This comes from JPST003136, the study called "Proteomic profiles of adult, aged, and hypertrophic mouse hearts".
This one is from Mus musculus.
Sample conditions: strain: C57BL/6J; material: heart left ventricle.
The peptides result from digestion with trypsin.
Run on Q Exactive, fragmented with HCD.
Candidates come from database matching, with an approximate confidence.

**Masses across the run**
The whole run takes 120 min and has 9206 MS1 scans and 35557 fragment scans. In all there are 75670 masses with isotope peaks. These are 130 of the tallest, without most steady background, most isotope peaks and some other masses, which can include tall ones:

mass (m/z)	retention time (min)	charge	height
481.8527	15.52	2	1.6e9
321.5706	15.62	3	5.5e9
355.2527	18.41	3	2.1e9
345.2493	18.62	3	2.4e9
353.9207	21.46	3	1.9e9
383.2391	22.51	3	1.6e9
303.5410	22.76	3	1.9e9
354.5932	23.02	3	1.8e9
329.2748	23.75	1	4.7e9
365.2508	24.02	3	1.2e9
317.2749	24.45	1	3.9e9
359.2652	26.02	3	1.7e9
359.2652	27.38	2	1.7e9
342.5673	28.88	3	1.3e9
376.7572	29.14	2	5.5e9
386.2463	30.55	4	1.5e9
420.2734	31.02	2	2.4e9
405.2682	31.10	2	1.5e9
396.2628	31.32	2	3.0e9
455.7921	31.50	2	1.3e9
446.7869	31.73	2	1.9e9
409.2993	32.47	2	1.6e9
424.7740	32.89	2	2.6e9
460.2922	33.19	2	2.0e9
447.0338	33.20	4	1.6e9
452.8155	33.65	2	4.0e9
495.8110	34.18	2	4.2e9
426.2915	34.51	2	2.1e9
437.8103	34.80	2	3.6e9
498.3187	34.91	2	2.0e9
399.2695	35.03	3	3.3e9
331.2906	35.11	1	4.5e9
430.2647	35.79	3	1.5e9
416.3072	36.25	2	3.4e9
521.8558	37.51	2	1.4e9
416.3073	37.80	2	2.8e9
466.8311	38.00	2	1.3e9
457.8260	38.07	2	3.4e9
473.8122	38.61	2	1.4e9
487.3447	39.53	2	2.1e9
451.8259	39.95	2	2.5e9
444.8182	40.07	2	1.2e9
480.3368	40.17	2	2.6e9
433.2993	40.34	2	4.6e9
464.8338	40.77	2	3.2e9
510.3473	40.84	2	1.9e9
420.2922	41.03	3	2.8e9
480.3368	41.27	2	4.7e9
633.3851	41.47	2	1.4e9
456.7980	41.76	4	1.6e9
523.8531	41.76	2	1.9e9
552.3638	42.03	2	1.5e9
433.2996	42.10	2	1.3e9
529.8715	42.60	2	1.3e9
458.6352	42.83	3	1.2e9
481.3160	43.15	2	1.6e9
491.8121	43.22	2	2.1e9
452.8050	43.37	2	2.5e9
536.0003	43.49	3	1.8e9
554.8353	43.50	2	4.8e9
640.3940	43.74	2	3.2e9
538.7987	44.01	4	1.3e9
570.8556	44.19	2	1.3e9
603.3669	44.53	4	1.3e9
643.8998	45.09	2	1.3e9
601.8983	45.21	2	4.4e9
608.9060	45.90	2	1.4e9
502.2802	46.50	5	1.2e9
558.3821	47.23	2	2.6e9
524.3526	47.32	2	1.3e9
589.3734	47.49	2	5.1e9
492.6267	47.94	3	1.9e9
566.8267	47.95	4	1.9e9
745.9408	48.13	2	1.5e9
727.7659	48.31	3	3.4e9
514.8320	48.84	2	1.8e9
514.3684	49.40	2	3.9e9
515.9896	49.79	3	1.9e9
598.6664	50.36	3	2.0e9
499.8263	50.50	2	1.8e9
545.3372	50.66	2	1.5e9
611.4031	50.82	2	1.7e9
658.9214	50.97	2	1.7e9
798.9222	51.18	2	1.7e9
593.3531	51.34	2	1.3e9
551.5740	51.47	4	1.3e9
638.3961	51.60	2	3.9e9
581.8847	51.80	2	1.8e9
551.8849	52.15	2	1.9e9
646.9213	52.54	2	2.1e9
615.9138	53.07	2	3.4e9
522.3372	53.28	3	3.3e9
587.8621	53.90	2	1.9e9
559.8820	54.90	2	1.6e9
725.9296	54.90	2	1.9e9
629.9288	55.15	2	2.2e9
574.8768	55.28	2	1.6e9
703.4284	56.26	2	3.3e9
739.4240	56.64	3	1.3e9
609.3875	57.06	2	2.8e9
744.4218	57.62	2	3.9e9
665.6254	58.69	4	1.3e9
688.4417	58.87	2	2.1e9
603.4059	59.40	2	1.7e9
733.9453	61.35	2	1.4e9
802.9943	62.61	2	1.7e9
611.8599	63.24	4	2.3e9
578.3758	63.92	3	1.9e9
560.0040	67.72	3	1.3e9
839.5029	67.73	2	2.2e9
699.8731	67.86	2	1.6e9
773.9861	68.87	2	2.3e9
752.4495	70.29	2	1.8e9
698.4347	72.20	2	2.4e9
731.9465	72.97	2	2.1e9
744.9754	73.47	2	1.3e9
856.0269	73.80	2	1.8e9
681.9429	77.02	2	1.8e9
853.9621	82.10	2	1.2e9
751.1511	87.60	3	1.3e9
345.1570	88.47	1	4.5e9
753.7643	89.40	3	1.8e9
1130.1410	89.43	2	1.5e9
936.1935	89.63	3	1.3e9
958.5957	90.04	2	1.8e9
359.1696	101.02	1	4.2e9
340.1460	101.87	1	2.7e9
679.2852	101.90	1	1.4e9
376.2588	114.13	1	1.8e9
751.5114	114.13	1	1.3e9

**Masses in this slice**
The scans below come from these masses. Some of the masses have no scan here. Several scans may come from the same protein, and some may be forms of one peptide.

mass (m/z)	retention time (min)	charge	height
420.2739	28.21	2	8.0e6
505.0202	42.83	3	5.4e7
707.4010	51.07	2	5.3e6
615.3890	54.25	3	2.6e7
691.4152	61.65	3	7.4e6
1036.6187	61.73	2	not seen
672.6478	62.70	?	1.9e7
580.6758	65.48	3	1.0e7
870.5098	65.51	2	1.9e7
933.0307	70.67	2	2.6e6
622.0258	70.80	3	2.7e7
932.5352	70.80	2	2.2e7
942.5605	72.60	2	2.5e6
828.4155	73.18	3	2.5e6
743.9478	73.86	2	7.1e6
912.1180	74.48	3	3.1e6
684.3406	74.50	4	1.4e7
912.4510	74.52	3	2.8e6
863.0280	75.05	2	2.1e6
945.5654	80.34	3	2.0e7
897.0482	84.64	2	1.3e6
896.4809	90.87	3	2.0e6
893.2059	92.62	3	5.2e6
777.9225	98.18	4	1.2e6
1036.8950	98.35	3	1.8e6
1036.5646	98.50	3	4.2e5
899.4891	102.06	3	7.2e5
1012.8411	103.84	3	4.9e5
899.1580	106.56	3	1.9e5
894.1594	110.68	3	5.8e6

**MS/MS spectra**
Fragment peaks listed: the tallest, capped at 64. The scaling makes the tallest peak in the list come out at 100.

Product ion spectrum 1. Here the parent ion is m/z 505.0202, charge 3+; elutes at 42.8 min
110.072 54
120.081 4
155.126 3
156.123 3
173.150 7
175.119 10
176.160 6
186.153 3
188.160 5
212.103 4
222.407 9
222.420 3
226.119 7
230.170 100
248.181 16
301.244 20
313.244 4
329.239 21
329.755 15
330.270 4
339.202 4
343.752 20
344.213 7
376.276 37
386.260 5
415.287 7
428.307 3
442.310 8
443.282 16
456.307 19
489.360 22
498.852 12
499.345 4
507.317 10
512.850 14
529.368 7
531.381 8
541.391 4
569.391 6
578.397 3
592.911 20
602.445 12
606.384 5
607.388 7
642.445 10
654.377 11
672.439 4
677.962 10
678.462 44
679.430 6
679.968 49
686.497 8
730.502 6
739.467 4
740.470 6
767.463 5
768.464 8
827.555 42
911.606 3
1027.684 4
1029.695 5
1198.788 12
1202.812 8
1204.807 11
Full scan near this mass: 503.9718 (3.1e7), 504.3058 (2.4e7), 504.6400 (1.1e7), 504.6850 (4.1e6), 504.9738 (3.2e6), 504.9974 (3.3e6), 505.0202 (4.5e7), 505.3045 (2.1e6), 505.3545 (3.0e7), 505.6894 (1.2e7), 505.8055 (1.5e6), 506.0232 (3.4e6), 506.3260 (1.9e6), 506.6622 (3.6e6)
Best candidate: [+229.1629]-VK[+229.1629]PQLLK[+229.1629], probability 99%
Fragment assignments: cleaved tag at 230.170 | y5 at 827.555 | y1 at 376.276 | y2 at 489.360 | b1 at 329.239 | y6^2 at 592.911 | b2^2 at 343.752 | a1 at 301.244 | b4^2 at 456.307 | b5^2 at 512.850 | y3 at 602.445 | b2 at 686.497 | b6^2 at 569.391 | y4 at 730.502 | internal-PQL at 339.202 | p-17^3 at 499.345 | b4 at 911.606

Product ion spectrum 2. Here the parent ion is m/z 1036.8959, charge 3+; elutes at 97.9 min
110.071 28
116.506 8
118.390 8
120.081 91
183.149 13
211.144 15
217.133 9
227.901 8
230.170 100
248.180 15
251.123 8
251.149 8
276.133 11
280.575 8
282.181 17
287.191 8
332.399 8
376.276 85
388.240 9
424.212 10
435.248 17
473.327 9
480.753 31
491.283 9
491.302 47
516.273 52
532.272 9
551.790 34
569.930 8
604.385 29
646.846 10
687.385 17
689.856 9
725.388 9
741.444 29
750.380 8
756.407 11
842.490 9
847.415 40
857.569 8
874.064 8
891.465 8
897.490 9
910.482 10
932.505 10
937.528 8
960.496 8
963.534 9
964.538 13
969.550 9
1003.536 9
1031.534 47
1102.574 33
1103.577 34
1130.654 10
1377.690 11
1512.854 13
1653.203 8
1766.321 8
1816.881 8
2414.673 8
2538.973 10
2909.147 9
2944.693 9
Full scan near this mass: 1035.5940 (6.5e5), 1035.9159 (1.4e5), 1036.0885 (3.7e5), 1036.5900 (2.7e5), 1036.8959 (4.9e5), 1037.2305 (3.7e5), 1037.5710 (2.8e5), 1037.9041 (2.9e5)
Best candidate: [+229.1629]-SALGEC[+57.0215]LAAFAGAFPIAFLETHLDK[+229.1629] at M+1, probability 99%
Fragment assignments: cleaved tag at 230.170 | immonium F at 120.081 | y1 at 376.276 | y2 at 491.302 | b8 at 1031.534 | b6 at 847.415 | b9+i at 1103.577 | b9 at 1102.574 | y3 at 604.385 | y4 at 741.444 | immonium H at 110.071 | b5 at 687.385 | internal-PIA at 282.181 | internal-PI at 211.144 | internal-PI-28 at 183.149 | y11 at 1512.854 | b12 at 1377.690 | internal-FAG at 276.133 | a7 at 932.505 | y5 at 842.490 | b2 at 388.240 | a8 at 1003.536 | a3 at 473.327 | b7 at 960.496 | internal-HL at 251.149

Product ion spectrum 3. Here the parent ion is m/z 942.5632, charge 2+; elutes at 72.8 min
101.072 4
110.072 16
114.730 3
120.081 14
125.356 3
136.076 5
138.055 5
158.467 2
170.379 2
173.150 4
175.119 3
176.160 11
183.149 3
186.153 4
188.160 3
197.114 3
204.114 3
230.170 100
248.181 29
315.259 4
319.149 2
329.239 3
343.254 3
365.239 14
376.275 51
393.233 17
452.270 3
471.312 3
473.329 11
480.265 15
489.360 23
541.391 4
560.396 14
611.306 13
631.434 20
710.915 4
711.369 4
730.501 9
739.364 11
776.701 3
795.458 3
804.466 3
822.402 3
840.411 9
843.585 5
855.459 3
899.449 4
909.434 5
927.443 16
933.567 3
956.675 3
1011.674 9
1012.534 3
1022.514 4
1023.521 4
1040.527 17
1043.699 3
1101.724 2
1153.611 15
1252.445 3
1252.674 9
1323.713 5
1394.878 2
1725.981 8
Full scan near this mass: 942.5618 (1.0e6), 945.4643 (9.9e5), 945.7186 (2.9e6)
Best candidate: [+229.1629]-YSMQTSLIVAALK[+229.1629] at M+1, probability 99%
Fragment assignments: cleaved tag at 230.170 | y1 at 376.275 | y2 at 489.360 | y4 at 631.434 | b1 at 393.233 | b7 at 1040.527 | b6 at 927.443 | b2 at 480.265 | b8 at 1153.611 | a1 at 365.239 | y3 at 560.396 | b3 at 611.306 | b4 at 739.364 | b9 at 1252.674 | y5 at 730.501 | b5 at 840.411 | b6-18 at 909.434 | y6 at 843.585 | immonium Y at 136.076 | b10 at 1323.713 | immonium Q at 101.072 | a4 at 711.369 | a6 at 899.449 | b7-18+i at 1023.521 | b7-18 at 1022.514 | a2 at 452.270 | y7 at 956.675 | b5-18 at 822.402 | a7 at 1012.534 | y8 at 1043.699

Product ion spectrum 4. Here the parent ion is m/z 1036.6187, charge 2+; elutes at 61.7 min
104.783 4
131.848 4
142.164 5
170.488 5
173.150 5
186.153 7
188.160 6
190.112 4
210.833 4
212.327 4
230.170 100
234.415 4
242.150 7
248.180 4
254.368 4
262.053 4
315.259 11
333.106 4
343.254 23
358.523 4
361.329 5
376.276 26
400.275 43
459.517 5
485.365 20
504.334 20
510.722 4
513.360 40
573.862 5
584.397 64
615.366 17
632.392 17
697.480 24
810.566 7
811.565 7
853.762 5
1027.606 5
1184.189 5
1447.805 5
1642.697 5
Best candidate: [+229.1629]-LGIAILNGGNSTVQQK[+229.1629] at M+1, probability 95%
Fragment assignments: cleaved tag at 230.170 | b4 at 584.397 | b2 at 400.275 | b3 at 513.360 | y1 at 376.276 | b5 at 697.480 | b1 at 343.254 | y2 at 504.334 | a3 at 485.365 | y3-17 at 615.366 | y3 at 632.392 | a1 at 315.259 | internal-GIA at 242.150 | b6+i at 811.565 | b6 at 810.566 | p-17^2 at 1027.606

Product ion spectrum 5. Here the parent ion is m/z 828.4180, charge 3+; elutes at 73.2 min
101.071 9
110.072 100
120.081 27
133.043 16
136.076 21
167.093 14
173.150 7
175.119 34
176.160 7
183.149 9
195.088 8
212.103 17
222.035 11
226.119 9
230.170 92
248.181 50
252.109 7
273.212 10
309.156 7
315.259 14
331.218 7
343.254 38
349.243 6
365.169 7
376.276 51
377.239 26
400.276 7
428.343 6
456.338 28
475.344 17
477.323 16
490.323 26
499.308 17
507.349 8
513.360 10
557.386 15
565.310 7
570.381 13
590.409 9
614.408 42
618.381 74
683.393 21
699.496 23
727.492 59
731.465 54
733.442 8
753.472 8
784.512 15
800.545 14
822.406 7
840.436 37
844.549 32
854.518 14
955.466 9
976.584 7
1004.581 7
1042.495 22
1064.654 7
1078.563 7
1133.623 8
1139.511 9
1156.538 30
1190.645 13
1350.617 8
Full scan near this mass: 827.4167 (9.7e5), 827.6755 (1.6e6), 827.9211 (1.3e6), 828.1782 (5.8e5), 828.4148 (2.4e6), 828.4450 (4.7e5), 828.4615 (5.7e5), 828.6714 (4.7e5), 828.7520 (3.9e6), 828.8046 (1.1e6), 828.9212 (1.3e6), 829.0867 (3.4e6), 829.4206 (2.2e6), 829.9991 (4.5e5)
Best candidate: [+229.1629]-FLQLLC[+57.0215]EGHNSDFQNYLR, probability 99%
Fragment assignments: immonium H at 110.072 | cleaved tag at 230.170 | b3 at 618.381 | b4 at 731.465 | y6 at 840.436 | y1 at 175.119 | b5 at 844.549 | y9 at 1156.538 | immonium F at 120.081 | b1 at 377.239 | b2 at 490.323 | y8 at 1042.495 | immonium Y at 136.076 | immonium C(cam) at 133.043 | internal-GH-28 at 167.093 | b8 at 1190.645 | immonium Q at 101.071 | y9-17 at 1139.511 | y7 at 955.466 | b7 at 1133.623 | internal-GH at 195.088 | y11 at 1350.617 | b6 at 1004.581 | internal-HN at 252.109 | a6 at 976.584 | b12^2 at 822.406 | y4 at 565.310 | a1 at 349.243

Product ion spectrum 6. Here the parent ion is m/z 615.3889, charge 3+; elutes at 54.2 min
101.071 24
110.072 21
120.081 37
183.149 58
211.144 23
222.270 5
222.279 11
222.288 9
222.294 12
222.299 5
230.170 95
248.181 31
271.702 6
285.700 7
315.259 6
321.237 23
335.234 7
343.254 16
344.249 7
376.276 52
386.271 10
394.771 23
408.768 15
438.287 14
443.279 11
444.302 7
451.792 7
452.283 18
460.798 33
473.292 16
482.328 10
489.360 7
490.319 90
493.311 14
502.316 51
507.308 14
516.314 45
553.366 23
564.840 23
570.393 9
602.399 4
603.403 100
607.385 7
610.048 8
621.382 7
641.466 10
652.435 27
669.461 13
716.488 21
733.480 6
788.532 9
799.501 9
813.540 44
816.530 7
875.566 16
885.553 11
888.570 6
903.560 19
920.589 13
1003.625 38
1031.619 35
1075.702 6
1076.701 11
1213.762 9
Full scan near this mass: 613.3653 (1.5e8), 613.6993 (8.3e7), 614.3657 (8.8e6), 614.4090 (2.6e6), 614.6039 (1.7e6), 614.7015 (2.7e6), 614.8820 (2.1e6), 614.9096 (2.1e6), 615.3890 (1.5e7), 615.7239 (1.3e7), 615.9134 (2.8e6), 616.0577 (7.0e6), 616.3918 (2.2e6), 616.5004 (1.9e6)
Best candidate: [+229.1629]-RLAVFSQPIINK[+229.1629], probability 99%
Fragment assignments: y3 at 603.403 | cleaved tag at 230.170 | y2 at 490.319 | internal-PI-28 at 183.149 | y1 at 376.276 | b7^2 at 516.314 | y5 at 813.540 | a7 at 1003.625 | immonium F at 120.081 | b7 at 1031.619 | b4-17 at 652.435 | immonium Q at 101.071 | internal-PI at 211.144 | b8^2 at 564.840 | b3-17 at 553.366 | y4 at 716.488 | b6 at 903.560 | b6^2 at 452.283 | a6 at 875.566 | y2-17 at 473.292 | b5^2 at 408.768 | b7-18^2 at 507.308 | b4 at 669.461 | b6-18^2 at 443.279 | b6-18 at 885.553 | b1 at 386.271 | a4 at 641.466 | b2-17 at 482.328 | a5 at 788.532 | b5-17 at 799.501 | b3 at 570.393 | b5 at 816.530 | b3^2 at 285.700 | b4^2 at 335.234 | b9^2 at 621.382

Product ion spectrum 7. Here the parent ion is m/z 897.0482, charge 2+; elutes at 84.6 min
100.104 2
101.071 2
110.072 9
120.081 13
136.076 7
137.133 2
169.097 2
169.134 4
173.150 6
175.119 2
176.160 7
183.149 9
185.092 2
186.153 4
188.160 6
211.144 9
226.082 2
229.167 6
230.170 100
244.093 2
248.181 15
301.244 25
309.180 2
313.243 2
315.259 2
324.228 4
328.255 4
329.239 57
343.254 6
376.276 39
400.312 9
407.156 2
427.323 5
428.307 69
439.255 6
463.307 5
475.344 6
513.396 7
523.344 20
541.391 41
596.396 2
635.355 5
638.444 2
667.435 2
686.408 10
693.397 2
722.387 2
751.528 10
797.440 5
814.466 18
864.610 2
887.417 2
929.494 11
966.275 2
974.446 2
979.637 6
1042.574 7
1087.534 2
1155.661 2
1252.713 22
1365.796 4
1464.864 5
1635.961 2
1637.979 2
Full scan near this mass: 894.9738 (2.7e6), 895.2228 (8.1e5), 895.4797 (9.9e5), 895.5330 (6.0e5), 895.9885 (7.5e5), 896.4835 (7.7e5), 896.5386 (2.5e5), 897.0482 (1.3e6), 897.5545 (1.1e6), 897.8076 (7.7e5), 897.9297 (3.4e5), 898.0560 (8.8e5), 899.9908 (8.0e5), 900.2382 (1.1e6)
Best candidate: [+229.1629]-VVLPLIDQYFK[+229.1629], probability 90%
Fragment assignments: cleaved tag at 230.170 | b2 at 428.307 | b1 at 329.239 | b3 at 541.391 | y1 at 376.276 | a1 at 301.244 | y8 at 1252.713 | y2 at 523.344 | y4 at 814.466 | immonium F at 120.081 | y5 at 929.494 | b5 at 751.528 | y3 at 686.408 | a2 at 400.312 | internal-LP at 211.144 | internal-LP-28 at 183.149 | immonium Y at 136.076 | a3 at 513.396 | y6 at 1042.574 | internal-PLID at 439.255 | b7 at 979.637 | y4-17 at 797.440 | y10 at 1464.864 | internal-LPL at 324.228 | y9 at 1365.796 | internal-DQY at 407.156 | b6 at 864.610 | y7 at 1155.661 | internal-DQ at 244.093 | b4 at 638.444 | immonium Q at 101.071

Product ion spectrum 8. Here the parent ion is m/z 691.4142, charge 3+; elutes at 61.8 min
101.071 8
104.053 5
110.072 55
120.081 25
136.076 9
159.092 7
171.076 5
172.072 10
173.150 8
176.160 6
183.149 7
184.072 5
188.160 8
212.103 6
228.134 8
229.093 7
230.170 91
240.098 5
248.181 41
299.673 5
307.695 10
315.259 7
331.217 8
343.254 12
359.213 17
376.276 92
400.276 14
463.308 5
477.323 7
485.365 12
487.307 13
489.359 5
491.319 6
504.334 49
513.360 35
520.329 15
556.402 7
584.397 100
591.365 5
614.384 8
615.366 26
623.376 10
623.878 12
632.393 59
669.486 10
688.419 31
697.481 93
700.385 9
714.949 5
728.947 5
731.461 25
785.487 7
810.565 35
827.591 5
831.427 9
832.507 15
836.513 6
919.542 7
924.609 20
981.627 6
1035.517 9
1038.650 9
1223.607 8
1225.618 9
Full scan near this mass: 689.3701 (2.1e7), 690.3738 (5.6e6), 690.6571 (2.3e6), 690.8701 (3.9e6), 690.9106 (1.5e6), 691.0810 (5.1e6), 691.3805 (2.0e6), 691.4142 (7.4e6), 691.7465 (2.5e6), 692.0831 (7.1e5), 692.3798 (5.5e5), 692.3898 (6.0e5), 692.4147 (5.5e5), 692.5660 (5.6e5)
Best candidate: [+229.1629]-LGIAILNGGNSTVQQK[+229.1629] at M+1, probability 98%
Fragment assignments: b4 at 584.397 | b5 at 697.481 | y1 at 376.276 | cleaved tag at 230.170 | y3 at 632.393 | y2 at 504.334 | b6 at 810.565 | b3 at 513.360 | y3-17 at 615.366 | y4 at 731.461 | b7 at 924.609 | y5 at 832.507 | b2 at 400.276 | y2-17 at 487.307 | b1 at 343.254 | a3 at 485.365 | internal-NG at 172.072 | a5 at 669.486 | b9 at 1038.650 | internal-LN at 228.134 | immonium Q at 101.071 | y3-18 at 614.384 | internal-NGG at 229.093 | a4 at 556.402 | y6 at 919.542 | a1 at 315.259 | b8 at 981.627

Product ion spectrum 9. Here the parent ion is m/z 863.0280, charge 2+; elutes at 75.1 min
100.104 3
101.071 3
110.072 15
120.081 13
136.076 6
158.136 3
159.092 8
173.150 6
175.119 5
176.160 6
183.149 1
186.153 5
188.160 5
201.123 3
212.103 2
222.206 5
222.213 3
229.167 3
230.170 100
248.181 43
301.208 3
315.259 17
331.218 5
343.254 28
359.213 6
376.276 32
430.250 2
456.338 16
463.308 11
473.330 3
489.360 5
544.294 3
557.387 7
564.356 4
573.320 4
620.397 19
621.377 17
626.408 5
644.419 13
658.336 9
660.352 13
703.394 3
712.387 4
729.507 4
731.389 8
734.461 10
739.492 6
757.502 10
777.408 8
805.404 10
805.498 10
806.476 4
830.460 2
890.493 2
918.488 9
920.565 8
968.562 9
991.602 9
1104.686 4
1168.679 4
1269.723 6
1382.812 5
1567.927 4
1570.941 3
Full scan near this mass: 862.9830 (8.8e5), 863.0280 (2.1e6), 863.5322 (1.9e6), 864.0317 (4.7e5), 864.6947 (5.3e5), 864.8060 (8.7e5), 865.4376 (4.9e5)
Best candidate: [+229.1629]-ILTSLYALGTSK[+229.1629], probability 90%
Fragment assignments: cleaved tag at 230.170 | y1 at 376.276 | b1 at 343.254 | a1 at 315.259 | y4 at 621.377 | b2 at 456.338 | b4 at 644.419 | y2 at 463.308 | y6 at 805.498 | y5 at 734.461 | b5 at 757.502 | b7 at 991.602 | y7 at 968.562 | b6 at 920.565 | b3 at 557.387 | y10 at 1269.723 | immonium Y at 136.076 | b5-18 at 739.492 | b4-18 at 626.408 | y11 at 1382.812 | y9 at 1168.679 | b8 at 1104.686 | y3 at 564.356 | a5 at 729.507
Probably mixed in: [+229.1629]-EANNFLWPFK[+229.1629], charge 2, m/z 862.48; its peaks: b2 at 430.250 | b3 at 544.294 | y3 at 620.397 | b4 at 658.336 | b5 at 805.404 | y4 at 806.476 | b6 at 918.488

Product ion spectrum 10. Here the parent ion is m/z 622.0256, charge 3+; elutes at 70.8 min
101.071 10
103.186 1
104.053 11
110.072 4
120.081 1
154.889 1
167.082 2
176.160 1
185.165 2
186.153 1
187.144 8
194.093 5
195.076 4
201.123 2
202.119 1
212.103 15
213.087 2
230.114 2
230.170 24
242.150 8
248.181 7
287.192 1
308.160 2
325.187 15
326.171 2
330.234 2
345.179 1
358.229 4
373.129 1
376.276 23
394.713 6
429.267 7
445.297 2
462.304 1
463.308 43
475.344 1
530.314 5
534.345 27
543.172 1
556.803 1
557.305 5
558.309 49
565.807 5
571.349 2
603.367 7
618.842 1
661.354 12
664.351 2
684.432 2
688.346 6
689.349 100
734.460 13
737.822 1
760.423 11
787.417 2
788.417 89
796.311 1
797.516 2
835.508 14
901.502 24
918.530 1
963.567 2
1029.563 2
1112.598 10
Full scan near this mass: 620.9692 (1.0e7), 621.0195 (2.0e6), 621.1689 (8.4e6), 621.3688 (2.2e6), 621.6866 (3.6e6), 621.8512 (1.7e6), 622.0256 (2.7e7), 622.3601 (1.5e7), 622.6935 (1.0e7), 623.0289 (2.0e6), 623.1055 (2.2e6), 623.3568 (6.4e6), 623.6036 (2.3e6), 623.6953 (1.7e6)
Best candidate: [+229.1629]-GAAEMVLQTISASK[+229.1629], probability 99%
Fragment assignments: b5 at 689.349 | b6 at 788.417 | b4 at 558.309 | y2 at 463.308 | y3 at 534.345 | cleaved tag at 230.170 | b7 at 901.502 | y1 at 376.276 | internal-QT-18 at 212.103 | y6 at 835.508 | y5 at 734.460 | a5 at 661.354 | immonium M at 104.053 | a6 at 760.423 | immonium Q at 101.071 | b9-18 at 1112.598 | internal-LQ at 242.150 | b3 at 429.267 | y4-18 at 603.367 | y8-17^2 at 530.314 | b2 at 358.229 | internal-QT at 230.114 | y7 at 963.567 | internal-IS at 201.123 | b8 at 1029.563 | a2 at 330.234 | y2-18 at 445.297 | b1 at 287.192 | internal-QT-28 at 202.119

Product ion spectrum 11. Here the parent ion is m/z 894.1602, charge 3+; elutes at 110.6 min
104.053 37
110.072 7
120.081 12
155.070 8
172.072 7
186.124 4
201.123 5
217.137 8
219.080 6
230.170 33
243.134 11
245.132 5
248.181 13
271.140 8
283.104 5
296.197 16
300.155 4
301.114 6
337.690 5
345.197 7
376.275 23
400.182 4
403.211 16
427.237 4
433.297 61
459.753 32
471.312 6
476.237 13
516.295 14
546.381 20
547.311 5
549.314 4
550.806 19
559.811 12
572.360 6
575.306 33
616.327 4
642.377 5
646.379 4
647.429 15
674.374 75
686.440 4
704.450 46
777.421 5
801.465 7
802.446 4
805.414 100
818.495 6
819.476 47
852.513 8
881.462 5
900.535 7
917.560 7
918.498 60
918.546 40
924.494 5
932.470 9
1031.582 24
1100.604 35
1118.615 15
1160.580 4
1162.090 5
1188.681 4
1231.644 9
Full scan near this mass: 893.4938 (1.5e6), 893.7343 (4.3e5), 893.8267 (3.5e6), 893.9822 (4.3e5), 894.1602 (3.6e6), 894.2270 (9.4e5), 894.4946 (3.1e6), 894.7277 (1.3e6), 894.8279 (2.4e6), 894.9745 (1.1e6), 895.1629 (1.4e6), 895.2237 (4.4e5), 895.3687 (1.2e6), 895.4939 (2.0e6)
Best candidate: [+229.1629]-DMVVMLLSMLEGNVVN[+0.9840]GTIGK[+229.1629] at M+1, probability 90%
Fragment assignments: b5 at 805.414 | b4 at 674.374 | y2 at 433.297 | b6 at 918.498 | y6 at 819.476 | y5 at 704.450 | y7 at 918.546 | immonium M at 104.053 | b8-18 at 1100.604 | cleaved tag at 230.170 | b3 at 575.306 | b7 at 1031.582 | y1 at 376.275 | y3 at 546.381 | b8 at 1118.615 | y4 at 647.429 | b2 at 476.237 | internal-LE at 243.134 | b9-18 at 1231.644 | internal-GNV at 271.140 | internal-ML-28 at 217.137 | y7-18 at 900.535 | internal-GN at 172.072 | b1 at 345.197 | y6-18 at 801.465 | internal-SM at 219.080 | internal-EGN at 301.114 | a3 at 547.311 | a5 at 777.421 | internal-ML at 245.132 | internal-EGN-18 at 283.104 | internal-LS at 201.123 | y10 at 1188.681 | internal-LEG at 300.155 | internal-EGNV at 400.182 | y6-17 at 802.446 | y5-18 at 686.440 | a4 at 646.379

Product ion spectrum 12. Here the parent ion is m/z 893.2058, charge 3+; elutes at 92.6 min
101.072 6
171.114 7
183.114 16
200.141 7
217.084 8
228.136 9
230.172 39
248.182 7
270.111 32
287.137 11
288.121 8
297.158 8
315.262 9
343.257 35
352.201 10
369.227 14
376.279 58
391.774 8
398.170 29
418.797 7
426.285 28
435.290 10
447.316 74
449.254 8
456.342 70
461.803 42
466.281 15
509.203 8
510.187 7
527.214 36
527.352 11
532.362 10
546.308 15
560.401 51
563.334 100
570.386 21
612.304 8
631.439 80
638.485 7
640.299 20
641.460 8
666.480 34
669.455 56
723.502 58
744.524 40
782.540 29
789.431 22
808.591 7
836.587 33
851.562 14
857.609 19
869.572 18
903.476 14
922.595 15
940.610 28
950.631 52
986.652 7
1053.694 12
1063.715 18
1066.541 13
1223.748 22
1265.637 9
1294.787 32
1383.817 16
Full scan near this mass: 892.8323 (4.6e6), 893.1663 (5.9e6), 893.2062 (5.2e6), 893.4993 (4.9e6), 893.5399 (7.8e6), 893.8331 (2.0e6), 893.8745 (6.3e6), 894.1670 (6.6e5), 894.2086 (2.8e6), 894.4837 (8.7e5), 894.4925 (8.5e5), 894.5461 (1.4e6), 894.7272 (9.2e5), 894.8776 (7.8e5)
Best candidate: [+229.1629]-LLPIGLNIC[+57.0215]APGDQELIALAK[+229.1629], probability 90%
Fragment assignments: y4 at 631.439 | y2 at 447.316 | b2 at 456.342 | b5 at 723.502 | y1 at 376.279 | b7 at 950.631 | y3 at 560.401 | y5 at 744.524 | cleaved tag at 230.172 | internal-PGDQE at 527.214 | b1 at 343.257 | b4 at 666.480 | b6 at 836.587 | internal-PGD at 270.111 | b10 at 1294.787 | internal-PGDQ at 398.170 | b9 at 1223.748 | internal-PGDQEL at 640.299 | y6 at 857.609 | b8 at 1063.715 | y11 at 1383.817 | a1 at 315.262 | internal-LN at 228.136 | internal-LN-28 at 200.141 | y7 at 986.652 | a6 at 808.591 | a4 at 638.485 | internal-IG at 171.114 | immonium Q at 101.072

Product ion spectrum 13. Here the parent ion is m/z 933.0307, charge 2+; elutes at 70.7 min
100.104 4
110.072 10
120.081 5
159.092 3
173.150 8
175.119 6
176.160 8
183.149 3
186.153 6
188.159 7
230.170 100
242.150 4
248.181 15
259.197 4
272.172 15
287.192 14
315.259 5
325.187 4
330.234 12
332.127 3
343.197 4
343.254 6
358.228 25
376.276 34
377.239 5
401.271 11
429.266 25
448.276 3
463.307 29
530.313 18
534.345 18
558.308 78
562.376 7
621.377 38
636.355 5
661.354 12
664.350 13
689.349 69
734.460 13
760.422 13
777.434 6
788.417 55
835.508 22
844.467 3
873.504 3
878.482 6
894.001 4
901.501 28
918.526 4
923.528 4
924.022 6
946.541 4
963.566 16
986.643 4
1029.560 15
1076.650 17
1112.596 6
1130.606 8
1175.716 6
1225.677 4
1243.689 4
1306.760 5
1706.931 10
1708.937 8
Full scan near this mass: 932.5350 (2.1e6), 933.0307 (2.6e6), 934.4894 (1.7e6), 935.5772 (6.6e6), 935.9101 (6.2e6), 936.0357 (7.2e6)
Best candidate: [+229.1629]-GAAEMVLQTISASK[+229.1629] at M+1, probability 99%
Fragment assignments: cleaved tag at 230.170 | b4 at 558.308 | b5 at 689.349 | b6 at 788.417 | y4 at 621.377 | y1 at 376.276 | y2 at 463.307 | b7 at 901.501 | b2 at 358.228 | b3 at 429.266 | y6 at 835.508 | y3 at 534.345 | y8-17^2 at 530.313 | y8 at 1076.650 | y7 at 963.566 | b8 at 1029.560 | b1 at 287.192 | y5 at 734.460 | a6 at 760.422 | a5 at 661.354 | a2 at 330.234 | a3 at 401.271 | b9 at 1130.606 | b9-18 at 1112.596 | y9 at 1175.716 | p-17^2 at 924.022 | y10 at 1306.760 | b10 at 1243.689 | a1 at 259.197 | p-18^2 at 923.528 | y7-17 at 946.541 | internal-LQT-18 at 325.187 | b10-18 at 1225.677 | internal-LQ at 242.150 | internal-LQT at 343.197 | a7 at 873.504 | internal-AEM at 332.127

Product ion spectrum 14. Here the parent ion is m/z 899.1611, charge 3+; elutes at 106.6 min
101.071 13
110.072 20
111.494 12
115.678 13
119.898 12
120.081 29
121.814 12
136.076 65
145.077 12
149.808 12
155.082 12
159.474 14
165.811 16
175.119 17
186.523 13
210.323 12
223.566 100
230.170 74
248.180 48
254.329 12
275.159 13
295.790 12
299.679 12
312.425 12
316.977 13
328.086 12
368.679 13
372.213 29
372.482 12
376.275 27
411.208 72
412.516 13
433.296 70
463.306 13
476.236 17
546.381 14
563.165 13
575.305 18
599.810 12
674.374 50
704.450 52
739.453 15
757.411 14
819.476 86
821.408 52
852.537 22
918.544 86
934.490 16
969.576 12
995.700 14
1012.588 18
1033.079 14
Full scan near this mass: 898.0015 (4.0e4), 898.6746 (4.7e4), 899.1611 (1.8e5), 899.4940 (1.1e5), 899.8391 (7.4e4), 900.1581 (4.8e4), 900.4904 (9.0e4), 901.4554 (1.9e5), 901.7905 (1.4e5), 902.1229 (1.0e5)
Best candidate: [+229.1629]-DMVVM[+15.9949]LLSMLEGNVVN[+0.9840]GTIGK[+229.1629], probability 90%
Fragment assignments: y7 at 918.544 | y6 at 819.476 | cleaved tag at 230.170 | y2 at 433.296 | y5 at 704.450 | b5 at 821.408 | b4 at 674.374 | y1 at 376.275 | b3 at 575.305 | b2 at 476.236 | b6 at 934.490 | b5-64 at 757.411 | y3 at 546.381

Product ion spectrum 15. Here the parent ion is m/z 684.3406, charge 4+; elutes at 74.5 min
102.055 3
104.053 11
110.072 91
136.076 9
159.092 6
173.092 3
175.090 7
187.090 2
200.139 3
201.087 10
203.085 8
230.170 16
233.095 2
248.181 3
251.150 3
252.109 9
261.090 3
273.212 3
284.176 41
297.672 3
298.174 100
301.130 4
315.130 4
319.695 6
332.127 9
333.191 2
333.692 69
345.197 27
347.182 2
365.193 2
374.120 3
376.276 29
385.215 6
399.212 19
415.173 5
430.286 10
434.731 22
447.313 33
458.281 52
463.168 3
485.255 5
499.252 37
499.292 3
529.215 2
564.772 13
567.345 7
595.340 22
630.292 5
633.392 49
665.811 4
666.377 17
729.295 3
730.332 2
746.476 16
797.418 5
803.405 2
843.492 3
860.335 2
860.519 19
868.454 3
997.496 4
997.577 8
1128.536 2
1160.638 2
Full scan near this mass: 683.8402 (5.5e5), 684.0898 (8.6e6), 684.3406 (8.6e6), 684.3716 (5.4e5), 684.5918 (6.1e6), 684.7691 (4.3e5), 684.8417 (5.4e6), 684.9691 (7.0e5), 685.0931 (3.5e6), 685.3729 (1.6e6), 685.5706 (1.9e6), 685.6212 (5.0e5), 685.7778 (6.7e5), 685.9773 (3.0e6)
Best candidate: [+229.1629]-DLHAMAEMMAENYHNIWAK[+229.1629] at M+1, probability 99%
Fragment assignments: b3^2 at 298.174 | immonium H at 110.072 | b4^2 at 333.692 | b2 at 458.281 | y3 at 633.392 | b7^2 at 499.252 | y2 at 447.313 | y1 at 376.276 | b1 at 345.197 | b3 at 595.340 | b6^2 at 434.731 | y5 at 860.519 | b5^2 at 399.212 | b4 at 666.377 | y4 at 746.476 | cleaved tag at 230.170 | b8^2 at 564.772 | immonium M at 104.053 | a2 at 430.286 | internal-AE at 201.087 | internal-MAE at 332.127 | immonium Y at 136.076 | internal-HN at 252.109 | internal-AM at 203.085 | y6 at 997.577 | internal-AM-28 at 175.090 | a3 at 567.345 | immonium W at 159.092 | b9^2 at 630.292 | b5 at 797.418 | internal-NYH at 415.173 | internal-AEN at 315.130 | internal-YH at 301.130 | b10^2 at 665.811 | b7 at 997.496 | y6^2 at 499.292 | immonium E at 102.055 | internal-EM at 261.090 | internal-AE-28 at 173.092 | internal-MAEM at 463.168 | y5-17 at 843.492 | internal-LH at 251.150 | b6 at 868.454 | internal-NYHN at 529.215 | internal-EM-28 at 233.095 | y11^2 at 803.405 | internal-HNI at 365.193 | y7 at 1160.638 | b11^2 at 730.332 | b8 at 1128.536

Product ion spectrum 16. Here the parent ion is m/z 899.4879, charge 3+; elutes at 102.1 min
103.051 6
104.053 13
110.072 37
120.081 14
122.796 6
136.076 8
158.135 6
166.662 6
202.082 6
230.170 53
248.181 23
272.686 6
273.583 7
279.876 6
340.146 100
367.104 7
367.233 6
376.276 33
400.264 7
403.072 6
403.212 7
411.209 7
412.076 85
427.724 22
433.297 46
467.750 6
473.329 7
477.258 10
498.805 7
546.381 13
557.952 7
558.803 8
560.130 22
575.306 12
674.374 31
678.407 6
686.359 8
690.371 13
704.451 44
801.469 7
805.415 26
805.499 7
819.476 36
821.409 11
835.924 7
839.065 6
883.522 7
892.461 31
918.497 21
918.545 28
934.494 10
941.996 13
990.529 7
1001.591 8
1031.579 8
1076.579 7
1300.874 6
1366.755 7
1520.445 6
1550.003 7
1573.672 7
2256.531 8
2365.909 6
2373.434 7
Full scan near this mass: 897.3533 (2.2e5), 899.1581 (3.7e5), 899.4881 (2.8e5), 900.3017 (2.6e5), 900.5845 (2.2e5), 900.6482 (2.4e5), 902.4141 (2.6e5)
Best candidate: [+229.1629]-DMVVMLLSM[+15.9949]LEGNVVN[+0.9840]GTIGK[+229.1629] at M+1, probability 90%
Fragment assignments: cleaved tag at 230.170 | y2 at 433.297 | y5 at 704.451 | y6 at 819.476 | y1 at 376.276 | b4 at 674.374 | y7 at 918.545 | b5 at 805.415 | b6 at 918.497 | immonium M at 104.053 | y3 at 546.381 | b3 at 575.306 | b7 at 1031.579 | y6-18 at 801.469

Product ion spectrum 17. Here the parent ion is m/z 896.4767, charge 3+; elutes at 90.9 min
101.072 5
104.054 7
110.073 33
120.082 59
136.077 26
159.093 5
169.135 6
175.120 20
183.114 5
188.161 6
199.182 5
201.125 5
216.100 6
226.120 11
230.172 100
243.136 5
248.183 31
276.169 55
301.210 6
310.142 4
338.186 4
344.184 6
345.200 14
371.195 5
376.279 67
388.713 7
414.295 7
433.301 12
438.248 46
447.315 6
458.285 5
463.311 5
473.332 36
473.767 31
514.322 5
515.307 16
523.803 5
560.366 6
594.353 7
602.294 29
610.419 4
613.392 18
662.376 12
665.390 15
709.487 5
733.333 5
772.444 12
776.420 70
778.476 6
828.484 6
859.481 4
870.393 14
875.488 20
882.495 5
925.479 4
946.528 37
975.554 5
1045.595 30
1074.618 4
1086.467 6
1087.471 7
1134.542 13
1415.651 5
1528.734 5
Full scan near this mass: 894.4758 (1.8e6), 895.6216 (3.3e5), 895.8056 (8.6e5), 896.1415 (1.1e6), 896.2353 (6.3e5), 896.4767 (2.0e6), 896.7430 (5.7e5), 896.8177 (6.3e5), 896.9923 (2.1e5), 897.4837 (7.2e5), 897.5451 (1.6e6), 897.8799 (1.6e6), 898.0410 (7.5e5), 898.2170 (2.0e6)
Best candidate: [+229.1629]-DIGFNVAVLLTNLSEHMPNDTR at M+2, probability 70% / [+229.1629]-DIGFNVAVLLTN[+0.9840]LSEHMPNDTR at M+1, probability 20%
Fragment assignments (best match): cleaved tag at 230.172 | b5 at 776.420 | immonium F at 120.082 | y2 at 276.169 | b7 at 946.528 | immonium H at 110.073 | b8 at 1045.595 | y5 at 602.294 | y1 at 175.120 | b6 at 875.488 | b3 at 515.307 | y7 at 870.393 | b1 at 345.200 | b4 at 662.376 | y9+i at 1087.471 | immonium M at 104.054 | internal-TN at 216.100 | y9 at 1086.467 | y6 at 733.333 | internal-LS-18 at 183.114 | internal-LS at 201.125 | b2 at 458.285

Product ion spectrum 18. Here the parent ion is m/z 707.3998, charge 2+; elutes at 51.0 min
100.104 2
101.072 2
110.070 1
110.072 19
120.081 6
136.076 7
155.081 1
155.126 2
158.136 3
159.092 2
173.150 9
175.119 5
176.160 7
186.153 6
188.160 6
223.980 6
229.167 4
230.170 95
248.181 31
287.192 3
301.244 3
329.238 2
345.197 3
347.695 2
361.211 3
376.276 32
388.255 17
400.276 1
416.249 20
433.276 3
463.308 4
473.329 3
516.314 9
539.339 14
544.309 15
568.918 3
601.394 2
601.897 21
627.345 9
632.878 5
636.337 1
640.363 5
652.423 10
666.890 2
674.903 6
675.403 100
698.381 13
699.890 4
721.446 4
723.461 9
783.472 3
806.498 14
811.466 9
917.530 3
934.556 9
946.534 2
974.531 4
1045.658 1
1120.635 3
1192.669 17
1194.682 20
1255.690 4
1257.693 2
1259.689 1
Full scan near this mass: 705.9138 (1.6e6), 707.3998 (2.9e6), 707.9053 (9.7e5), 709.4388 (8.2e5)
Best candidate: [+229.1629]-WQM[+15.9949]ALYK[+229.1629], probability 99%
Fragment assignments: p-64^2 at 675.403 | cleaved tag at 230.170 | y1 at 376.276 | b1 at 416.249 | a1 at 388.255 | b2 at 544.309 | y2 at 539.339 | y5-64 at 806.498 | b4-64 at 698.381 | y3 at 652.423 | b5-64 at 811.466 | a2 at 516.314 | y4 at 723.461 | y6-64 at 934.556 | b3-64 at 627.345 | immonium Y at 136.076 | b6-64 at 974.531 | immonium Q at 101.072 | immonium W at 159.092

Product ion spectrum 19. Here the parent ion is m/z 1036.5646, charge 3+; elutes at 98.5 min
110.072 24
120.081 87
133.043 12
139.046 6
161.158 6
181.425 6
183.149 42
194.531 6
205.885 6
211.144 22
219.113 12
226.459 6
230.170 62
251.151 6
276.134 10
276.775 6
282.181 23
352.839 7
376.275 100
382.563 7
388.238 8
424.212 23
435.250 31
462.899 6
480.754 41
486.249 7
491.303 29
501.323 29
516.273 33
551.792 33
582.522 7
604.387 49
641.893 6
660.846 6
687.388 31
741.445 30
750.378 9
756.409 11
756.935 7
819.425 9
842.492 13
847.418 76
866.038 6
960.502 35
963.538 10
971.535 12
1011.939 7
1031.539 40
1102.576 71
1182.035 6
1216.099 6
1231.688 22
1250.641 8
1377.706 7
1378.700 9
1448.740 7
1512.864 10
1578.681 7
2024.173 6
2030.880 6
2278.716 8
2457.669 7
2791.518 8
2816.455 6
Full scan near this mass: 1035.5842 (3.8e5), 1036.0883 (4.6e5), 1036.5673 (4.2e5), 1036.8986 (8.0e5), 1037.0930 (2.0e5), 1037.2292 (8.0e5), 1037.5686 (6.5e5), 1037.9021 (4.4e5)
Best candidate: [+229.1629]-SALGEC[+57.0215]LAAFAGAFPIAFLETHLDK[+229.1629], probability 99%
Fragment assignments: y1 at 376.275 | immonium F at 120.081 | b6 at 847.418 | b9 at 1102.576 | cleaved tag at 230.170 | y3 at 604.387 | internal-PI-28 at 183.149 | b8 at 1031.539 | b7 at 960.502 | b5 at 687.388 | y4 at 741.445 | b3 at 501.323 | y2 at 491.303 | immonium H at 110.072 | internal-PIA at 282.181 | internal-PI at 211.144 | y8 at 1231.688 | y5 at 842.492 | immonium C(cam) at 133.043 | y6 at 971.535 | internal-AF at 219.113 | y11 at 1512.864 | internal-FAG at 276.134 | a6 at 819.425 | b12+i at 1378.700 | b2 at 388.238 | b12 at 1377.706 | b13 at 1448.740 | y11^2 at 756.935 | internal-HL at 251.151

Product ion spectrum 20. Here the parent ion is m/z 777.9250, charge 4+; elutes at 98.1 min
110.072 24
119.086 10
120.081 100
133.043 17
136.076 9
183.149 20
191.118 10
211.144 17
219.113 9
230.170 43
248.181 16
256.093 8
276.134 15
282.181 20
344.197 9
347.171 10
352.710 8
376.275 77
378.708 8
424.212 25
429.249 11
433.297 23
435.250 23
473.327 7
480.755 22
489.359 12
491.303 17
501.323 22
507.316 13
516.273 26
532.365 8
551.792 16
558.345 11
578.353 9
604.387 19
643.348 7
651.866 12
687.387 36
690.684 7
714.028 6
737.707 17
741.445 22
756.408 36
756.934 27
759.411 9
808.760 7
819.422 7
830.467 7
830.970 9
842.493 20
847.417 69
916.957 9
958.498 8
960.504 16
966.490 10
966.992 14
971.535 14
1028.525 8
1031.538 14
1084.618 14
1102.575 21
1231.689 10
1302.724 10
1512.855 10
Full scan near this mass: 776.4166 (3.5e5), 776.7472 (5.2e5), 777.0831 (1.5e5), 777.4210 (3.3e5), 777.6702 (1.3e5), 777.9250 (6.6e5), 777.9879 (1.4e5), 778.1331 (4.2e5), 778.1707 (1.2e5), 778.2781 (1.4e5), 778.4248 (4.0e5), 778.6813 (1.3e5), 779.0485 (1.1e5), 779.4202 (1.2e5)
Best candidate: [+229.1629]-SALGEC[+57.0215]LAAFAGAFPIAFLETHLDK[+229.1629] at M+1, probability 99%
Fragment assignments: immonium F at 120.081 | y1 at 376.275 | b6 at 847.417 | cleaved tag at 230.170 | b5 at 687.387 | y11^2 at 756.934 | immonium H at 110.072 | y4 at 741.445 | b3 at 501.323 | b9 at 1102.575 | y5 at 842.493 | internal-PI-28 at 183.149 | internal-PIA at 282.181 | y3 at 604.387 | internal-PI at 211.144 | immonium C(cam) at 133.043 | y2 at 491.303 | b7 at 960.504 | internal-FAG at 276.134 | b8 at 1031.538 | y7 at 1084.618 | y6 at 971.535 | y9^2 at 651.866 | b4 at 558.345 | internal-AFPI at 429.249 | y9 at 1302.724 | y11 at 1512.855 | y8 at 1231.689 | internal-AFAG at 347.171 | internal-AF-28 at 191.118 | y12^2+i at 830.970 | internal-AF at 219.113 | a6 at 819.422 | y12^2 at 830.467 | a3 at 473.327 | y9-17^2 at 643.348

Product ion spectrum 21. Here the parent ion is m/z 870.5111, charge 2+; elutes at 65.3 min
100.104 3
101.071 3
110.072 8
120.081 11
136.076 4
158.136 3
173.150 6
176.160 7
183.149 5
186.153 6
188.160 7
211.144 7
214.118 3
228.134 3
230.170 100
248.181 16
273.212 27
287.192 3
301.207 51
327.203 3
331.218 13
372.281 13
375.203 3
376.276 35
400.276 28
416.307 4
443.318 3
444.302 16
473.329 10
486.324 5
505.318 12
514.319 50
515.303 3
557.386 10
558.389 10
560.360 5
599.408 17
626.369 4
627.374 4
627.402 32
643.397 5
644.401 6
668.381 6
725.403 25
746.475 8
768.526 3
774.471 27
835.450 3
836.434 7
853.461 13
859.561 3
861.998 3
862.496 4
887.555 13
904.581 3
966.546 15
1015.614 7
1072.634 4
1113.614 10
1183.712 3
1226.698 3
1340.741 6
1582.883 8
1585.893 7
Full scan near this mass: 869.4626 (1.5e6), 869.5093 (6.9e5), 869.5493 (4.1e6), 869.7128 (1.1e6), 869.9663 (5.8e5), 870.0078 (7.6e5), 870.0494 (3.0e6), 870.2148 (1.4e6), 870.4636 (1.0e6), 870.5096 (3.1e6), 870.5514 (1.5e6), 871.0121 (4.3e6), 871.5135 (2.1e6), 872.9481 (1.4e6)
Best candidate: [+229.1629]-AVNLFLQGYEK[+229.1629], probability 99%
Fragment assignments: cleaved tag at 230.170 | b1 at 301.207 | b3 at 514.319 | y1 at 376.276 | b4 at 627.402 | b2 at 400.276 | b5 at 774.471 | a1 at 273.212 | y4 at 725.403 | a4 at 599.408 | y6 at 966.546 | b6 at 887.555 | y5 at 853.461 | a2 at 372.281 | y2 at 505.318 | immonium F at 120.081 | y7 at 1113.614 | a5 at 746.475 | y5-17 at 836.434 | b7 at 1015.614 | y9 at 1340.741 | y3 at 668.381 | a3 at 486.324 | immonium Y at 136.076 | b8 at 1072.634 | p-17^2+i at 862.496 | y8 at 1226.698 | internal-VNL at 327.203 | immonium Q at 101.071 | internal-VN at 214.118 | internal-NL at 228.134 | internal-NLF at 375.203 | y5-18 at 835.450 | a6 at 859.561 | p-17^2 at 861.998

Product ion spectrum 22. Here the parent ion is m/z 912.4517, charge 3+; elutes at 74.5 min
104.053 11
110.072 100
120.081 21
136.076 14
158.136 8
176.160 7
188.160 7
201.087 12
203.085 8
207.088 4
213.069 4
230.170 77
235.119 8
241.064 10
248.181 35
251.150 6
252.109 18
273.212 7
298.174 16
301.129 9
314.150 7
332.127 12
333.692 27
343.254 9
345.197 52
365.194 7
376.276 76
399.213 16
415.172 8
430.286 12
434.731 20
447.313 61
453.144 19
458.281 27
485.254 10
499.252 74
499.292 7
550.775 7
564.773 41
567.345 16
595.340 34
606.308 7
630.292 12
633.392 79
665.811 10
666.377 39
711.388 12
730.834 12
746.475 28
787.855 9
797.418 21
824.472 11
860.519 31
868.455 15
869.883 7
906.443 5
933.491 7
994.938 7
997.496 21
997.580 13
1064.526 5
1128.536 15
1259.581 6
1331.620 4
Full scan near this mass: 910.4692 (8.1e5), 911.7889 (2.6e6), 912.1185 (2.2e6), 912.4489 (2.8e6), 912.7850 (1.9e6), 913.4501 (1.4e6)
Best candidate: [+229.1629]-DLHAMAEMMAENYHNIWAK[+229.1629] at M+2, probability 70% / [+229.1629]-DLHAMAEMMAEN[+0.9840]YHNIWAK[+229.1629] at M+1, probability 30%
Fragment assignments (best match): immonium H at 110.072 | y3 at 633.392 | cleaved tag at 230.170 | y1 at 376.276 | b7^2 at 499.252 | y2 at 447.313 | b1 at 345.197 | b8^2 at 564.773 | b4 at 666.377 | b3 at 595.340 | y5 at 860.519 | y4 at 746.475 | b2 at 458.281 | b4^2 at 333.692 | b7 at 997.496 | b5 at 797.418 | b6^2 at 434.731 | internal-HN at 252.109 | b3^2 at 298.174 | a3 at 567.345 | b5^2 at 399.213 | b6 at 868.455 | b8 at 1128.536 | immonium Y at 136.076 | y6 at 997.580 | internal-AE at 201.087 | internal-MAE at 332.127 | a2 at 430.286 | b9^2 at 630.292 | immonium M at 104.053 | internal-NIWA at 485.254 | b10^2 at 665.811 | internal-YH at 301.129 | internal-AM at 203.085 | internal-NYH at 415.172 | y6^2 at 499.292 | internal-HNI at 365.194 | b9 at 1259.581 | internal-LH at 251.150

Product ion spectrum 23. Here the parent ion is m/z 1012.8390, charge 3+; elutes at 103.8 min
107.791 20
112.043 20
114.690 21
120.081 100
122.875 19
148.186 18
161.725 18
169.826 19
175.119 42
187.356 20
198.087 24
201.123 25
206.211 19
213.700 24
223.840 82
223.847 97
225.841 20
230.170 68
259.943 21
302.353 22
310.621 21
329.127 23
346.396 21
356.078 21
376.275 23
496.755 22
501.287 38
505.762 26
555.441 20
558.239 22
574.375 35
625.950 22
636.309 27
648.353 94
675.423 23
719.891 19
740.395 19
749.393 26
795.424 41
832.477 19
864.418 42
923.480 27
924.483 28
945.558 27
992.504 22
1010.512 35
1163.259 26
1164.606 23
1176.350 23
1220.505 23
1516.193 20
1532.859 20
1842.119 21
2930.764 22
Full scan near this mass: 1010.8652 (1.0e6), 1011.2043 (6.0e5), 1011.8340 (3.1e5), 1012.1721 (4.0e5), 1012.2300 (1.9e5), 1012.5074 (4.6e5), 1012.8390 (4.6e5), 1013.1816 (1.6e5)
Best candidate: [+229.1629]-DVGFFQSLAGLMQSC[+57.0215]SVLDLNAFER at M+3, probability 80% / [+229.1629]-DVGFFQSLAGLMQ[+0.9840]SC[+57.0215]SVLDLNAFER at M+2, probability 10%
Fragment assignments (best match): immonium F at 120.081 | b4 at 648.353 | cleaved tag at 230.170 | y1 at 175.119 | y7 at 864.418 | b5 at 795.424 | b3 at 501.287 | b7 at 1010.512 | b6+i at 924.483 | y5 at 636.309 | b6 at 923.480 | y6 at 749.393 | b7-18 at 992.504

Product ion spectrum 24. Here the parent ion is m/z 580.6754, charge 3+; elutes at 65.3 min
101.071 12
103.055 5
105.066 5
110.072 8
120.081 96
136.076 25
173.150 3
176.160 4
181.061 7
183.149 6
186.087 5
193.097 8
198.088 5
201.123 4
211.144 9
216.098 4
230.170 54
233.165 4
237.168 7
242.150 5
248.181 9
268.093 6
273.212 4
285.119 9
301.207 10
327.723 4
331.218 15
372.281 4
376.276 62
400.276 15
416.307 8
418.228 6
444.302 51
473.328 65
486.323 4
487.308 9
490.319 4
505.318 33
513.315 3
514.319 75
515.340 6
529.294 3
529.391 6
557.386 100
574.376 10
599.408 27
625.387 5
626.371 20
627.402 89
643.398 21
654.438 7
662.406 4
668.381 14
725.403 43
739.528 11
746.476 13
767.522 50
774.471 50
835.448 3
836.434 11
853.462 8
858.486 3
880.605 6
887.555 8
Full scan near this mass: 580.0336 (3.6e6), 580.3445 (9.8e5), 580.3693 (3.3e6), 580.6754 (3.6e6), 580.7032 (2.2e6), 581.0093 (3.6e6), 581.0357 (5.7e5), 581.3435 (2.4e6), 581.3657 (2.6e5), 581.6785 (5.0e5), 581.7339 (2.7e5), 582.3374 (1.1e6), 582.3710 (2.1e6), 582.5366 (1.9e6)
The same neutral mass as scan 21, at another charge and at about the same time. Shared peaks include scan 21's b4, b5, b6, y1, y2, y3, y4 and y5.
Best candidate: [+229.1629]-AVNLFLQGYEK[+229.1629], probability 99%
Fragment assignments: immonium F at 120.081 | b4 at 627.402 | b3 at 514.319 | y1 at 376.276 | cleaved tag at 230.170 | b5 at 774.471 | y4 at 725.403 | y2 at 505.318 | a4 at 599.408 | immonium Y at 136.076 | b2 at 400.276 | y3 at 668.381 | a5 at 746.476 | immonium Q at 101.071 | y5-17 at 836.434 | b1 at 301.207 | y2-18 at 487.308 | y5 at 853.462 | b6 at 887.555 | y5-18^2 at 418.228 | internal-QG at 186.087 | internal-LQ at 242.150 | a2 at 372.281 | a1 at 273.212 | a3 at 486.323 | y5-18 at 835.448

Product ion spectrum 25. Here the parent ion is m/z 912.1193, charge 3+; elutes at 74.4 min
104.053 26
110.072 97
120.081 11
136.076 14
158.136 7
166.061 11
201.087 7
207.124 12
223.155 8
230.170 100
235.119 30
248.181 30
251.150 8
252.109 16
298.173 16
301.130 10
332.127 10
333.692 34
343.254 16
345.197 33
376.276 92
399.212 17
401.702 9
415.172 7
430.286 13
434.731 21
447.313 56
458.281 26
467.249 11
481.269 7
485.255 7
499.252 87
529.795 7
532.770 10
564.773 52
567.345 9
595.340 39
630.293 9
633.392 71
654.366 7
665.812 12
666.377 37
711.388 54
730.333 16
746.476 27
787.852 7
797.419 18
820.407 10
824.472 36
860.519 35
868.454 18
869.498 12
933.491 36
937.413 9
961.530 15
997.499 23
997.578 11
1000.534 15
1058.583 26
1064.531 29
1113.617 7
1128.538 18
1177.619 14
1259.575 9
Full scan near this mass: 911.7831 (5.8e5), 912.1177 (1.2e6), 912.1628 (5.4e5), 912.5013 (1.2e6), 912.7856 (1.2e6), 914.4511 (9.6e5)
Best candidate: [+229.1629]-DLHAMAEMMAENYHNIWAK[+229.1629] at M+1, probability 98%
Fragment assignments: cleaved tag at 230.170 | immonium H at 110.072 | y1 at 376.276 | b7^2 at 499.252 | y3 at 633.392 | y2 at 447.313 | b8^2 at 564.773 | b3 at 595.340 | b4 at 666.377 | y5 at 860.519 | b4^2 at 333.692 | b1 at 345.197 | y4 at 746.476 | b2 at 458.281 | immonium M at 104.053 | b7 at 997.499 | b6^2 at 434.731 | b6 at 868.454 | b8 at 1128.538 | b5 at 797.419 | b5^2 at 399.212 | b3^2 at 298.173 | internal-HN at 252.109 | b11^2 at 730.333 | immonium Y at 136.076 | a2 at 430.286 | b10^2 at 665.812 | y6 at 997.578 | internal-MAE at 332.127 | internal-YH at 301.130 | b9 at 1259.575 | a3 at 567.345 | b14^2 at 937.413 | b9^2 at 630.293 | internal-LH at 251.150 | internal-LH-28 at 223.155 | internal-AE at 201.087 | internal-NYH at 415.172

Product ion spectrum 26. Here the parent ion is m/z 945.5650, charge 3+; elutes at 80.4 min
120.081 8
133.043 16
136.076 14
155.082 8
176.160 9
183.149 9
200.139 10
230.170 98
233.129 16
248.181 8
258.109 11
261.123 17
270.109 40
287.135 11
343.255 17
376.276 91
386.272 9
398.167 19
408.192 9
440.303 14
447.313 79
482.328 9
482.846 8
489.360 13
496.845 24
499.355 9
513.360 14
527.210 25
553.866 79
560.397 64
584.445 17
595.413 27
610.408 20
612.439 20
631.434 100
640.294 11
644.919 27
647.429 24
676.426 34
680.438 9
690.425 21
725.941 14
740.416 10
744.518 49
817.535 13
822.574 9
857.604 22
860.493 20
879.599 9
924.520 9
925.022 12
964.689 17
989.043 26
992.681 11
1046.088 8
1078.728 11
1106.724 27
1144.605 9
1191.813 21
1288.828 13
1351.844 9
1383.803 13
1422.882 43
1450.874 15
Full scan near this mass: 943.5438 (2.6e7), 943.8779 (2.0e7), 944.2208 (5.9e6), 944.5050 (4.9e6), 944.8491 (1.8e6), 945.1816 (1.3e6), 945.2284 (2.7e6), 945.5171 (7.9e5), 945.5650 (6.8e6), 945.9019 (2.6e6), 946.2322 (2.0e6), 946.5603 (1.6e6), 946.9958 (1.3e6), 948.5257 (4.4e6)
Best candidate: [+229.1629]-RLLPIGLNIC[+57.0215]APGDQELIALAK[+229.1629] at M+1, probability 99%
Fragment assignments: y4 at 631.434 | cleaved tag at 230.170 | y1 at 376.276 | b8^2 at 553.866 | y2 at 447.313 | y3 at 560.397 | y5 at 744.518 | a11 at 1422.882 | internal-PGD at 270.109 | b3-17 at 595.413 | b8 at 1106.724 | b16^2 at 989.043 | internal-PGDQE at 527.210 | b7^2 at 496.845 | y6 at 857.604 | b10^2 at 690.425 | b9^2 at 610.408 | b14^2 at 860.493 | b3 at 612.439 | internal-PGDQ at 398.167 | a7 at 964.689 | a3 at 584.445 | immonium C(cam) at 133.043 | b11 at 1450.874 | b11^2 at 725.941 | b6^2 at 440.303 | y11 at 1383.803 | b15^2+i at 925.022 | a8 at 1078.728 | internal-PGDQEL at 640.294 | internal-QE at 258.109 | b7 at 992.681 | b1 at 386.272 | b5 at 822.574 | b2-17 at 482.328 | b6 at 879.599 | b15^2 at 924.520 | b2 at 499.355 | internal-PG at 155.082

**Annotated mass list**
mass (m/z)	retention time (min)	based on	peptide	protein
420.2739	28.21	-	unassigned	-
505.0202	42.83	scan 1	[+229.1629]-VK[+229.1629]PQLLK[+229.1629]	Ryr2
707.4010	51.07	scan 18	[+229.1629]-WQM[+15.9949]ALYK[+229.1629]	Ryr2
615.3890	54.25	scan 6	[+229.1629]-RLAVFSQPIINK[+229.1629]	Ryr2
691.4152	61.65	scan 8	[+229.1629]-LGIAILNGGNSTVQQK[+229.1629] at M+1	Ryr2
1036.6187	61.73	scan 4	[+229.1629]-LGIAILNGGNSTVQQK[+229.1629] at M+1	Ryr2
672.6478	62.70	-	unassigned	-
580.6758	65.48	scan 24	[+229.1629]-AVNLFLQGYEK[+229.1629]	Ryr2
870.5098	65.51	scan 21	[+229.1629]-AVNLFLQGYEK[+229.1629]	Ryr2
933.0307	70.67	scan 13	[+229.1629]-GAAEMVLQTISASK[+229.1629] at M+1	Ryr2
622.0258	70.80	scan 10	[+229.1629]-GAAEMVLQTISASK[+229.1629]	Ryr2
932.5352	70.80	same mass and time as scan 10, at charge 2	[+229.1629]-GAAEMVLQTISASK[+229.1629]	Ryr2
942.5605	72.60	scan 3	[+229.1629]-YSMQTSLIVAALK[+229.1629] at M+1	Ryr2
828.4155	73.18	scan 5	[+229.1629]-FLQLLC[+57.0215]EGHNSDFQNYLR	Ryr2
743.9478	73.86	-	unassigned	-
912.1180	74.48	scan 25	[+229.1629]-DLHAMAEMMAENYHNIWAK[+229.1629] at M+1	Ryr2
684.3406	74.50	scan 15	[+229.1629]-DLHAMAEMMAENYHNIWAK[+229.1629] at M+1	Ryr2
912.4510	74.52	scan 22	[+229.1629]-DLHAMAEMMAENYHNIWAK[+229.1629] at M+2 (uncertain)	Ryr2
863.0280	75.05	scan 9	[+229.1629]-ILTSLYALGTSK[+229.1629]	Ryr2
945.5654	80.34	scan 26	[+229.1629]-RLLPIGLNIC[+57.0215]APGDQELIALAK[+229.1629] at M+1	Ryr2
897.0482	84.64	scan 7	[+229.1629]-VVLPLIDQYFK[+229.1629]	Ryr2
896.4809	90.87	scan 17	[+229.1629]-DIGFNVAVLLTNLSEHMPNDTR at M+2 (uncertain)	Ryr2
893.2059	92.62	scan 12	[+229.1629]-LLPIGLNIC[+57.0215]APGDQELIALAK[+229.1629]	Ryr2
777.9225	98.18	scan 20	[+229.1629]-SALGEC[+57.0215]LAAFAGAFPIAFLETHLDK[+229.1629] at M+1	Ryr2
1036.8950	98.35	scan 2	[+229.1629]-SALGEC[+57.0215]LAAFAGAFPIAFLETHLDK[+229.1629] at M+1	Ryr2
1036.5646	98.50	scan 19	[+229.1629]-SALGEC[+57.0215]LAAFAGAFPIAFLETHLDK[+229.1629]	Ryr2
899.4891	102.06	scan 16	[+229.1629]-DMVVMLLSM[+15.9949]LEGNVVN[+0.9840]GTIGK[+229.1629] at M+1	Ryr2
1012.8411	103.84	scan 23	[+229.1629]-DVGFFQSLAGLMQSC[+57.0215]SVLDLNAFER at M+3 (uncertain)	Ryr2
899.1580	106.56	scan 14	[+229.1629]-DMVVM[+15.9949]LLSMLEGNVVN[+0.9840]GTIGK[+229.1629]	Ryr2
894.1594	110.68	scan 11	[+229.1629]-DMVVMLLSMLEGNVVN[+0.9840]GTIGK[+229.1629] at M+1	Ryr2

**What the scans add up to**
- Scans 1, 2, 3, 4, 5, 6, 7, 8, 9, 10, 11, 12, 13, 14, 15, 16, 17, 18, 19, 20, 21, 22, 23, 24, 25 and 26: 17 peptides of Ryanodine receptor 2 (Ryr2, E9Q401). These scans cover residues 2835-2853, 2965-2975, 3132-3143, 3152-3176, 3297-3315, 3458-3492, 3525-3531, 3615-3625, 3734-3747, 3760-3775, 3785-3809, 3841-3858, 3976-3996 and 4092-4113 of its 4966 residues.